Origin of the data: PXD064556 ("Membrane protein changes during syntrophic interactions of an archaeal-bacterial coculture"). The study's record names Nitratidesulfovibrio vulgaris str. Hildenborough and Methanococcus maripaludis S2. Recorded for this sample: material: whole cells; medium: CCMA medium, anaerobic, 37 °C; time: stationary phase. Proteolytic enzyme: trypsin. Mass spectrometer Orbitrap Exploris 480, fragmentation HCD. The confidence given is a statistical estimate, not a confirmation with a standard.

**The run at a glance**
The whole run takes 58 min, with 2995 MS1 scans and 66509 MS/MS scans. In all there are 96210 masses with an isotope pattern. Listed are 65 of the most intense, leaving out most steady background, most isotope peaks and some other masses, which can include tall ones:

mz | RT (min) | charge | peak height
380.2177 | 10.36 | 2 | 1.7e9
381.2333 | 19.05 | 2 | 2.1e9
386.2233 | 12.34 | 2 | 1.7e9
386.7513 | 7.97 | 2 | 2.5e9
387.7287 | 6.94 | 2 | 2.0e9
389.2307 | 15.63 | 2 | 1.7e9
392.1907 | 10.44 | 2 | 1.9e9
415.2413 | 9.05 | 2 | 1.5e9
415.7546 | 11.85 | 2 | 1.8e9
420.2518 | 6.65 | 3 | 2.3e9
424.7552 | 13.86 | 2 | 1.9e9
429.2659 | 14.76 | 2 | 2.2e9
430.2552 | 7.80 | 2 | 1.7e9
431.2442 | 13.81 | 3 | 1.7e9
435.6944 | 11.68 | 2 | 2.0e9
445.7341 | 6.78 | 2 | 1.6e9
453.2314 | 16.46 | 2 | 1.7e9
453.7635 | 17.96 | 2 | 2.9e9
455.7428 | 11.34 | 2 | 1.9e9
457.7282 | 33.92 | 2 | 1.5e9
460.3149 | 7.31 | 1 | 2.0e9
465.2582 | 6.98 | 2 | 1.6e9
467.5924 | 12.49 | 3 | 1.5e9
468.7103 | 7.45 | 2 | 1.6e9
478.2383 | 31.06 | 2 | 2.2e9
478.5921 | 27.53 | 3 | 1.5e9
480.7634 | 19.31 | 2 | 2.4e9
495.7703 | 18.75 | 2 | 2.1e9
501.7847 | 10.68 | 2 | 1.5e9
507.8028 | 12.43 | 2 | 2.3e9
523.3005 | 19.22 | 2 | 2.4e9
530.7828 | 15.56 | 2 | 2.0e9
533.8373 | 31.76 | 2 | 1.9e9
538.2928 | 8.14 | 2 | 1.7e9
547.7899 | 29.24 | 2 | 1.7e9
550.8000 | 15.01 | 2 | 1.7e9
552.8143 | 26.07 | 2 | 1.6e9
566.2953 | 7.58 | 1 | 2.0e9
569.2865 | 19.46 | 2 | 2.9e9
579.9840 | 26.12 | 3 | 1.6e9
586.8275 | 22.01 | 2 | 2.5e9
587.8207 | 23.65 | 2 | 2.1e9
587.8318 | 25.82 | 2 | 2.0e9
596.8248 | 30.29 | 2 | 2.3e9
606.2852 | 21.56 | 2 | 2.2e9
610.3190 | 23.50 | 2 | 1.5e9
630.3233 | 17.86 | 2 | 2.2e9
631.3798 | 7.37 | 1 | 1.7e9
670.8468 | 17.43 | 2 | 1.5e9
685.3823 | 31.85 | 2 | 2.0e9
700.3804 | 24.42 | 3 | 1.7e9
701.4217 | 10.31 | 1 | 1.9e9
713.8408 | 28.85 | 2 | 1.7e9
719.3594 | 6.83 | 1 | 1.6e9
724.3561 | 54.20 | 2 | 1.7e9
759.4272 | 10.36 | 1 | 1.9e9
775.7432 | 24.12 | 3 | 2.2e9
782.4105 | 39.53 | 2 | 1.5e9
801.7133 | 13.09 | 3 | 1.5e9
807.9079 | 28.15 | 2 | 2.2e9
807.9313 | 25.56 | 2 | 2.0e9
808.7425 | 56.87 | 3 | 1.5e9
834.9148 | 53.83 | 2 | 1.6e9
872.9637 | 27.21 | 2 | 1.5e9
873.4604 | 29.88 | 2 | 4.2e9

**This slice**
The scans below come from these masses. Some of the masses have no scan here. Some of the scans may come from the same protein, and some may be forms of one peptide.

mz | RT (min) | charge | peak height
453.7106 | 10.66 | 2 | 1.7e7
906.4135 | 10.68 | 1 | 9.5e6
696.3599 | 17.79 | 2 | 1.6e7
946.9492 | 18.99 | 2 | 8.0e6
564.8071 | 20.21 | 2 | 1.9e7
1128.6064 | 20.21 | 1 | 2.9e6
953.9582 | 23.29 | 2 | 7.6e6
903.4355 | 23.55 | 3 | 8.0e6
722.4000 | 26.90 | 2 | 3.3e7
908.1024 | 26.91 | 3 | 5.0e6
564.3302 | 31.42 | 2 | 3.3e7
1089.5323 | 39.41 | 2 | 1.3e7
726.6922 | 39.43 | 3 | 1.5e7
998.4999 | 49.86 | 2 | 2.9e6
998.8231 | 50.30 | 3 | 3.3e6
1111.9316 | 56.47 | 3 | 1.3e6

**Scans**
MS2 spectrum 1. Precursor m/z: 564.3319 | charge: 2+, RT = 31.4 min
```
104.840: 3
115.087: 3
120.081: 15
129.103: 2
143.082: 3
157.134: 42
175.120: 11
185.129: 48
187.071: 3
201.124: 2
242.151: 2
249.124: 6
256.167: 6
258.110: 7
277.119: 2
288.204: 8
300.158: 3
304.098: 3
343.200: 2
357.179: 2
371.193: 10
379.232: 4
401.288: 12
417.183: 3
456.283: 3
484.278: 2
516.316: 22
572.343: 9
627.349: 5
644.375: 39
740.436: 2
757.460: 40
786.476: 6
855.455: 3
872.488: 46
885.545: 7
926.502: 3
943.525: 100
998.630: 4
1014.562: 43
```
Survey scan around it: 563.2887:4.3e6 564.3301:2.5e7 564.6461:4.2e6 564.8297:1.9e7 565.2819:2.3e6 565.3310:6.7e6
What each peak is: 115.087 internal-AA-CO | 143.082 internal-AA | 157.134 a2 | 175.120 y1 | 185.129 b2 | 187.071 internal-AD | 242.151 internal-LQ | 256.167 b3 | 258.110 internal-AAD | 288.204 y2 | 300.158 internal-ADL | 343.200 a4 | 357.179 internal-DLQ | 371.193 b4 | 379.232 y6^2 | 401.288 y3 | 456.283 a5 | 484.278 b5 | 516.316 y4 | 627.349 y5-NH3 | 644.375 y5 | 740.436 y6-NH3 | 757.460 y6 | 855.455 y7-NH3 | 872.488 y7 | 926.502 y8-NH3 | 943.525 y8 | 1014.562 y9
Candidates, best first: {"LAADLQDIIR": "fairly confident, 90%"}

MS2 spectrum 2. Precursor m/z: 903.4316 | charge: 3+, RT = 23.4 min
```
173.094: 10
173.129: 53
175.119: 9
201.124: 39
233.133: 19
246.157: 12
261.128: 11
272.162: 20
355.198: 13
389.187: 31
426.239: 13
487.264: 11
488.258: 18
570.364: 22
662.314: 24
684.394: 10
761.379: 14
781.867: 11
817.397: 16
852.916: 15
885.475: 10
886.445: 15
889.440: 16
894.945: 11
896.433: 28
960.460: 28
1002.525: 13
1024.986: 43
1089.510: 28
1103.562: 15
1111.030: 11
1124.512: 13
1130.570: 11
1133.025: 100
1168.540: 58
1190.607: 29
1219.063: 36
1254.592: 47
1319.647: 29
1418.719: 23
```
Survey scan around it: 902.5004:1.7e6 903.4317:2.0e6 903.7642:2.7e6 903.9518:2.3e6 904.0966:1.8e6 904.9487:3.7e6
What each peak is: 173.094 internal-AT | 173.129 a2 | 175.119 y1 | 201.124 b2 | 272.162 b3 | 355.198 b4-H2O | 426.239 b5-H2O | 781.867 y13^2 | 817.397 y14^2 | 852.916 y15^2 | 896.433 y16^2 | 960.460 y17^2 | 1024.986 y18^2 | 1089.510 y19^2 | 1124.512 y20-NH3^2 | 1133.025 y20^2 | 1168.540 y21^2 | 1219.063 y22^2 | 1254.592 y23^2
Candidates, best first: {"SIATASEEQSAASEEINRSTEEVNR": "confident, 99%"}

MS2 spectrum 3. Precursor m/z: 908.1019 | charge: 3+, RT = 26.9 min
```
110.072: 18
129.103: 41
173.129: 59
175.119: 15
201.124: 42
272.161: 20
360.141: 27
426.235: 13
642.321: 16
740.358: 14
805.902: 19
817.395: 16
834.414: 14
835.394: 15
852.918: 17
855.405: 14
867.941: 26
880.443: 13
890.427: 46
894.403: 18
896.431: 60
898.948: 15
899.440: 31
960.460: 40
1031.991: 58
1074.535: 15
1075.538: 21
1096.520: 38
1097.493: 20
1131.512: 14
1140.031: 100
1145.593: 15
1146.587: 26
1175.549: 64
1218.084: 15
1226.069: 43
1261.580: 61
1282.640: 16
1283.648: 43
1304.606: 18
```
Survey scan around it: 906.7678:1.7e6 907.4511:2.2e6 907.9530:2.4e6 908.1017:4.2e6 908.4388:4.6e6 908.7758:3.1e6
What each peak is: 173.129 a2 | 175.119 y1 | 201.124 b2 | 272.161 b3 | 360.141 internal-SEE[+14.0157] | 426.235 b5-H2O | 642.321 b7-H2O | 817.395 y14^2 | 852.918 y15^2 | 896.431 y16^2 | 960.460 y17^2 | 1031.991 y18^2 | 1096.520 y19^2 | 1131.512 y20-NH3^2 | 1140.031 y20^2 | 1175.549 y21^2 | 1226.069 y22^2 | 1261.580 y23^2
Candidates, best first: {"SIATASEE[+14.0157]QSAASEEINRSTEEVNR": "tentative, 40%"}

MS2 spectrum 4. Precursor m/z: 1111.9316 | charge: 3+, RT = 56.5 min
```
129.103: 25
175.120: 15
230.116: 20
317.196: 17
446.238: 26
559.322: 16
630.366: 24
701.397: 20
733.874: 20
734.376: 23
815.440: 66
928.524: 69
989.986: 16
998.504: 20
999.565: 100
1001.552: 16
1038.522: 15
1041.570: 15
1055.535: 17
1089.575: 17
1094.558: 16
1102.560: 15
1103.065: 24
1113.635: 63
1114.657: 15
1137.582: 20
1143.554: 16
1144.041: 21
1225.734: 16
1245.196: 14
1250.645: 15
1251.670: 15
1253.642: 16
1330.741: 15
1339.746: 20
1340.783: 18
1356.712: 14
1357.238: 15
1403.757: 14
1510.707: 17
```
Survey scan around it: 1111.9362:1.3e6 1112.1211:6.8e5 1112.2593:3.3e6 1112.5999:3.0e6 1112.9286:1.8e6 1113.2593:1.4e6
What each peak is: 175.120 y1 | 230.116 internal-QT | 317.196 y3 | 446.238 y4 | 559.322 y5 | 630.366 y6 | 701.397 y7 | 733.874 b14^2 | 734.376 b14^2 M+1 | 815.440 y8 | 928.524 y9 | 999.565 y10 | 1038.522 b10 | 1102.560 b21-H2O^2 | 1103.065 b21-NH3^2 | 1137.582 b11 | 1225.734 y12 | 1251.670 b24-NH3^2
Candidates, best first: {"QAEGIGHIMTVITDIADQTNLLALNAAIEAAR": "fairly confident, 90%"}

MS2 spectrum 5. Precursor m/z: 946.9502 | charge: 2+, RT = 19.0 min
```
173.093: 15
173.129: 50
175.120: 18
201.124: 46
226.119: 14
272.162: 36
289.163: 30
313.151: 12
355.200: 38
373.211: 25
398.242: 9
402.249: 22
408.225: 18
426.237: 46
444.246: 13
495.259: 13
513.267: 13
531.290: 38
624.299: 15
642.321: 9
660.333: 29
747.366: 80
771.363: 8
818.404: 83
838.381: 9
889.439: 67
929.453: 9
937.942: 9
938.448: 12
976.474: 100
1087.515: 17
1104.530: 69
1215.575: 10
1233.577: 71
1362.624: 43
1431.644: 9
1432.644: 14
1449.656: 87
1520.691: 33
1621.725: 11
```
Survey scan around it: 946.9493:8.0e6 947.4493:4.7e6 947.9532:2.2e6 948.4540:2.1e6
Against scan 2, this peptide measures about 815.39 Da lighter. Shared peaks include scan 2's b2, b3 and y1.
What each peak is: 173.093 internal-AT | 173.129 a2 | 175.120 y1 | 201.124 b2 | 272.162 b3 | 289.163 y2 | 355.200 b4-H2O | 373.211 b4 | 402.249 y3 | 426.237 b5-H2O | 444.246 b5 | 513.267 b6-H2O | 531.290 y4 | 642.321 b7-H2O | 747.366 y6 | 771.363 b8-H2O | 818.404 y7 | 838.381 y16-NH3^2 | 889.439 y8 | 937.942 precursor-H2O^2 | 938.448 precursor-NH3^2 | 976.474 y9 | 1087.515 y10-NH3 | 1104.530 y10 | 1215.575 y11-H2O | 1233.577 b13 | 1362.624 b14 | 1431.644 y13-H2O | 1432.644 y13-NH3 | 1449.656 y13 | 1520.691 y14 | 1621.725 y15
Candidates, best first: {"SIATASEEQSAASEEINR": "confident, 99%"}

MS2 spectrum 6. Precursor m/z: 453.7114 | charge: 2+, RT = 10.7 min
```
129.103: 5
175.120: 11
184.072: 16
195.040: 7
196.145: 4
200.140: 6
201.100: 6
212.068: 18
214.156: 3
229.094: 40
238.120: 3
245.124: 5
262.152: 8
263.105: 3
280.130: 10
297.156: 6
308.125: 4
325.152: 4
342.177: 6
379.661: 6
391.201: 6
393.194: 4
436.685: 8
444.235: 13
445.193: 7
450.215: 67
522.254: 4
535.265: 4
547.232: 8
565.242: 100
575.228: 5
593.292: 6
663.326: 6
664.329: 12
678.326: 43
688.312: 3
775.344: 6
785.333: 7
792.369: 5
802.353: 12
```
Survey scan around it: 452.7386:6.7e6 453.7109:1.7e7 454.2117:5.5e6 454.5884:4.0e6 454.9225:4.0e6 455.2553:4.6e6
What each peak is: 175.120 y1 | 201.100 a2 | 212.068 b2-NH3 | 229.094 b2 | 245.124 y2-NH3 | 262.152 y2 | 325.152 b3-NH3 | 342.177 b3 | 393.194 y3 | 445.193 precursor-NH3^2 | 450.215 y4 | 547.232 y5-H2O | 565.242 y5 | 678.326 y6 | 775.344 y7-NH3 | 792.369 y7
Candidates, best first: {"NNIDGMSR": "confident, 99%"}

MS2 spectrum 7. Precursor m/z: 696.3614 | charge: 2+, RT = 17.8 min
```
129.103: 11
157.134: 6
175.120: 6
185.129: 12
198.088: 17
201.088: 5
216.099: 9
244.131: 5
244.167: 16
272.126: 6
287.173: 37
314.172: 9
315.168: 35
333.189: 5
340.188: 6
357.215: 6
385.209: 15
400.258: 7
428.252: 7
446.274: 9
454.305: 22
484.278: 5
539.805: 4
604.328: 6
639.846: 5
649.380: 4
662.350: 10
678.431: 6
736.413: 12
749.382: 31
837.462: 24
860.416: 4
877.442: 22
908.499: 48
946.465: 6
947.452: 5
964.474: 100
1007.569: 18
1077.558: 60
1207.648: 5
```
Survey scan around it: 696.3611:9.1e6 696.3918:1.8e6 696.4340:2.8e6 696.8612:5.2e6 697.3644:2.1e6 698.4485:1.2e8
What each peak is: 175.120 y1 | 198.088 b3-H2O | 216.099 b3 | 244.131 internal-SGV | 287.173 a4 | 315.168 b4 | 333.189 y3 | 357.215 internal-SGVI | 400.258 a5 | 428.252 b5 | 446.274 y4 | 662.350 y6 | 749.382 y7 | 860.416 y8-NH3 | 877.442 y8 | 947.452 y9-NH3 | 964.474 y9 | 1077.558 y10
Candidates, best first: {"ASGVISQSTDLASR": "confident, 99%"}
Probably co-isolated: LAEAVATSAFQKR (2+), giving 185.129 b2 | 314.172 b3 | 385.209 b4 | 484.278 b5 | 649.380 y5 | 736.413 y6 | 837.462 y7 | 908.499 y8 | 1007.569 y9 | 1207.648 y11

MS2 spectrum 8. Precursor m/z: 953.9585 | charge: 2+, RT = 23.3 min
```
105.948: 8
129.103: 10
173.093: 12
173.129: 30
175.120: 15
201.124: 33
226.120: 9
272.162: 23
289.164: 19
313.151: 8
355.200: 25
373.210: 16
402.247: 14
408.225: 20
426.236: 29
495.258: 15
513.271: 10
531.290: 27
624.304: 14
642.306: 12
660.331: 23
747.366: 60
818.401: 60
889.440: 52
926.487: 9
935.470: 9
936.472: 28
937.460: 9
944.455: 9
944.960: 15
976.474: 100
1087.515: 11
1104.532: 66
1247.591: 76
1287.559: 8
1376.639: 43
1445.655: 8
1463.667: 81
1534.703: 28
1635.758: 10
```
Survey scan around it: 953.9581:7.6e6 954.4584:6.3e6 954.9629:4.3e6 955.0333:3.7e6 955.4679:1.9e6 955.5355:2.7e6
Relative to scan 5, the neutral mass is about 14.02 Da heavier. Shared peaks include scan 5's y2, y3, y4, y6, y7, y8, y9 and y10. Moved by the same mass: that scan's b13 to 1247.591, b14 to 1376.639, y13 to 1463.667, y14 to 1534.703, y15 to 1635.758.
What each peak is: 173.093 internal-AT | 173.129 a2 | 175.120 y1 | 201.124 b2 | 272.162 b3 | 289.164 y2 | 355.200 b4-H2O | 373.210 b4 | 402.247 y3 | 426.236 b5-H2O | 513.271 b6-H2O | 531.290 y4 | 624.304 y11^2 | 642.306 b7-H2O | 660.331 b7 | 747.366 y6 | 818.401 y7 | 889.440 y8 | 944.960 precursor-H2O^2 | 976.474 y9 | 1087.515 y10-NH3 | 1104.532 y10 | 1247.591 b13 | 1376.639 b14 | 1445.655 y13-H2O | 1463.667 y13 | 1534.703 y14 | 1635.758 y15
Candidates, best first: {"SIATASEE[+14.0157]QSAASEEINR": "fairly confident, 90%"}

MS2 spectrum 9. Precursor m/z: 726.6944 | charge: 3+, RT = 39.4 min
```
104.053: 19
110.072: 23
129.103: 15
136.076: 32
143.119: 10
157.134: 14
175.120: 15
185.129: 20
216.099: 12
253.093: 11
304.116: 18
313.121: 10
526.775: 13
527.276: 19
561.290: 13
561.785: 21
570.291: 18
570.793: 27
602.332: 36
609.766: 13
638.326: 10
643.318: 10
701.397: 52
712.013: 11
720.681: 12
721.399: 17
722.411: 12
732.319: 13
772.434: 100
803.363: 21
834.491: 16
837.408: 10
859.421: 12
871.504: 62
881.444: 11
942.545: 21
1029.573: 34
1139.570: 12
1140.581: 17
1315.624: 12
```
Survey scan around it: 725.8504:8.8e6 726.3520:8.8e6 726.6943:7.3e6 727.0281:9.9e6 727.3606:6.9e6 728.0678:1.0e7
What each peak is: 104.053 imm M | 157.134 a2 | 175.120 y1 | 185.129 b2 | 216.099 internal-SQ | 602.332 y5 | 701.397 y6 | 720.681 precursor-H2O^3 | 732.319 b7 | 772.434 y7 | 803.363 b8 | 871.504 y8 | 942.545 y9 | 1029.573 y10
Candidates, best first: {"IASEMAEAMSQSAVAVNELAR": "confident, 99%"}

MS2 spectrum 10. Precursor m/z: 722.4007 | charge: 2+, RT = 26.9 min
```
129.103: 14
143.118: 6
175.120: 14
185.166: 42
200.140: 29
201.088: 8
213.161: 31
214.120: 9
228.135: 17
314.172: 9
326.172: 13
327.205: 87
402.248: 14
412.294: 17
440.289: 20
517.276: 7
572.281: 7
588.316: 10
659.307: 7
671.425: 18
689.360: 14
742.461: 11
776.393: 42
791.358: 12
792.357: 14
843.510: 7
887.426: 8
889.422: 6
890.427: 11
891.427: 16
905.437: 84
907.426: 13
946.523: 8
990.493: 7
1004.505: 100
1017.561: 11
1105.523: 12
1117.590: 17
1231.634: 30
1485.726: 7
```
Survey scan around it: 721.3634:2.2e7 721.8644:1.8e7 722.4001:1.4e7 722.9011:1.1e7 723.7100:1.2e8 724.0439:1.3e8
What each peak is: 175.120 y1 | 185.166 a2 | 200.140 internal-NI-CO | 213.161 b2 | 214.120 internal-VN | 228.135 internal-NI | 327.205 b3 | 402.248 y3 | 412.294 a4 | 440.289 b4 | 517.276 y4 | 588.316 y5 | 689.360 y6 | 776.393 y7 | 887.426 y8-H2O | 905.437 y8 | 1004.505 y9 | 1117.590 y10 | 1231.634 y11
Candidates, best first: {"IVNIVESTADQVR": "confident, 99%"}

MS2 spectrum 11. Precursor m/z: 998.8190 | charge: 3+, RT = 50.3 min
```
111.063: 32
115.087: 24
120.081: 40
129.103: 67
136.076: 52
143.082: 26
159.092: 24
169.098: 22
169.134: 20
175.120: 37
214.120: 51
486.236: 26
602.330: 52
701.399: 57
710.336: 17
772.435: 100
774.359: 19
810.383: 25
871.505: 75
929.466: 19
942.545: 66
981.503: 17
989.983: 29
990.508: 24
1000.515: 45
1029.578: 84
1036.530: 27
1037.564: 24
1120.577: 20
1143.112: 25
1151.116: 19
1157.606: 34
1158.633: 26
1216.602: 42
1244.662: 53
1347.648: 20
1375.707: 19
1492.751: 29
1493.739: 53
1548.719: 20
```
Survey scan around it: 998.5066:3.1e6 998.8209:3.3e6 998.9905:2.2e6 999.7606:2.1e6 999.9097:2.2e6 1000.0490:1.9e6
What each peak is: 175.120 y1 | 214.120 internal-VN | 602.330 y5 | 701.399 y6 | 772.435 y7 | 774.359 b14^2 | 871.505 y8 | 929.466 b8 | 942.545 y9 | 1000.515 b9 | 1029.578 y10 | 1216.602 b11 | 1244.662 y12 | 1375.707 y13
Candidates, best first: {"STEEVNRIASEMAEAMSQSAVAVNELAR at M+1": "confident, 99%"}

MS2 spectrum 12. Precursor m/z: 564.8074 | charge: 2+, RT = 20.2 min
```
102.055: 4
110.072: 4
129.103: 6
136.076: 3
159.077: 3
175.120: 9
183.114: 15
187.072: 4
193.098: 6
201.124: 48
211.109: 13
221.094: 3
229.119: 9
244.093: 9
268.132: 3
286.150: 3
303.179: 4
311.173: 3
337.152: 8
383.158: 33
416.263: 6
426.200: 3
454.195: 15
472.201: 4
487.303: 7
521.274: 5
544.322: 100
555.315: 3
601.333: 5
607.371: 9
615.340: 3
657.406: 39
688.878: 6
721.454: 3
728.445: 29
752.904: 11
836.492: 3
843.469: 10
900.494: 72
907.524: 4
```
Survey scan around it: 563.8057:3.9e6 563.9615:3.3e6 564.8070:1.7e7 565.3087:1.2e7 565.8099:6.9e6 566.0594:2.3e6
What each peak is: 102.055 a1 | 159.077 internal-DA-CO | 175.120 y1 | 187.072 internal-DA | 201.124 a2 | 211.109 b2-H2O | 229.119 b2 | 244.093 internal-GDA | 268.132 b3-H2O | 286.150 y2-NH3 | 303.179 y2 | 383.158 b4-H2O | 416.263 y3 | 454.195 b5-H2O | 472.201 b5 | 487.303 y4 | 544.322 y5 | 657.406 y6 | 728.445 y7 | 843.469 y8 | 900.494 y9
Candidates, best first: {"EVGDAIGAIQR": "confident, 99%"}

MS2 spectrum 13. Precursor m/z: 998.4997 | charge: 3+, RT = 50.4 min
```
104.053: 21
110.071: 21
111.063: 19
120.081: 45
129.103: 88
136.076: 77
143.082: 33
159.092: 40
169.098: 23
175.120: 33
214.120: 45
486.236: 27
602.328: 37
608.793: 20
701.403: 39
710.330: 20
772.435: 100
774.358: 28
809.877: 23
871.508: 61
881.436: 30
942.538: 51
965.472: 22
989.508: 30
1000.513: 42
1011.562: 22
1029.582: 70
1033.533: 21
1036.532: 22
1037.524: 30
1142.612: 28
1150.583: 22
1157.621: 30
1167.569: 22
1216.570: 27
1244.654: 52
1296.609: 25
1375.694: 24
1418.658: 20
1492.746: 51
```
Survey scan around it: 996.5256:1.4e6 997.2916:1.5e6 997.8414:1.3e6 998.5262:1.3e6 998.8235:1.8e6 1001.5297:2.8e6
Relative to scan 9, the neutral mass is about 815.42 Da heavier. The peaks in common include that scan's y1, y5, y6, y7, y8, y9 and y10.
What each peak is: 104.053 imm M | 175.120 y1 | 214.120 internal-VN | 602.328 y5 | 608.793 b11^2 | 701.403 y6 | 772.435 y7 | 774.358 b14^2 | 809.877 b15^2 | 871.508 y8 | 942.538 y9 | 1000.513 b9 | 1011.562 y10-H2O | 1029.582 y10 | 1157.621 y11 | 1167.569 y22^2 | 1216.570 b11 | 1244.654 y12 | 1375.694 y13 | 1418.658 b13
Candidates, best first: {"STEEVNRIASEMAEAMSQSAVAVNELAR": "fairly confident, 90%"}

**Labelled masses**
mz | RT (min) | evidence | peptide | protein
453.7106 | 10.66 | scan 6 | NNIDGMSR | Methyl-accepting chemotaxis protein, putative (Q729P1)
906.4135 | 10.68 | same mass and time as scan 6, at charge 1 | NNIDGMSR | Methyl-accepting chemotaxis protein, putative (Q729P1)
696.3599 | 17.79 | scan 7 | ASGVISQSTDLASR | Methyl-accepting chemotaxis protein, putative (Q729P1)
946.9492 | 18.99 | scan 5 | SIATASEEQSAASEEINR | Methyl-accepting chemotaxis protein, putative (Q729P1)
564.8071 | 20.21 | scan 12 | EVGDAIGAIQR | Methyl-accepting chemotaxis protein, putative (Q729P1)
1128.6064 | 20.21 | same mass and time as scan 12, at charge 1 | EVGDAIGAIQR | Methyl-accepting chemotaxis protein, putative (Q729P1)
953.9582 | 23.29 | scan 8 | SIATASEE[+14.0157]QSAASEEINR | Methyl-accepting chemotaxis protein, putative (Q729P1)
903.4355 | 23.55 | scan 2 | SIATASEEQSAASEEINRSTEEVNR | Methyl-accepting chemotaxis protein, putative (Q729P1)
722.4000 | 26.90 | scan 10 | IVNIVESTADQVR | Methyl-accepting chemotaxis protein, putative (Q729P1)
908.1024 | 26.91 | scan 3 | SIATASEE[+14.0157]QSAASEEINRSTEEVNR (only a guess) | Methyl-accepting chemotaxis protein, putative (Q729P1), if the peptide is right
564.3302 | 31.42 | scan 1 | LAADLQDIIR | Methyl-accepting chemotaxis protein, putative (Q729P1)
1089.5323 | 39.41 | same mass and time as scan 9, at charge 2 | IASEMAEAMSQSAVAVNELAR | Methyl-accepting chemotaxis protein, putative (Q729P1)
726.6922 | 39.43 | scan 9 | IASEMAEAMSQSAVAVNELAR | Methyl-accepting chemotaxis protein, putative (Q729P1)
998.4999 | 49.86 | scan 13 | STEEVNRIASEMAEAMSQSAVAVNELAR | Methyl-accepting chemotaxis protein, putative (Q729P1)
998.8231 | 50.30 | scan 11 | STEEVNRIASEMAEAMSQSAVAVNELAR at M+1 | Methyl-accepting chemotaxis protein, putative (Q729P1)
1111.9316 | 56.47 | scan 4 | QAEGIGHIMTVITDIADQTNLLALNAAIEAAR | Methyl-accepting chemotaxis protein, putative (Q729P1)

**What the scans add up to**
- Scans 1, 2, 4, 5, 6, 7, 8, 9, 10, 11, 12 and 13: 10 peptides of Methyl-accepting chemotaxis protein, putative (DVU_2309, Q729P1, Nitratidesulfovibrio vulgaris). These scans cover residues 519-550, 578-588, 592-613 and 621-689 of its 695 residues. Scan 3 may belong here too.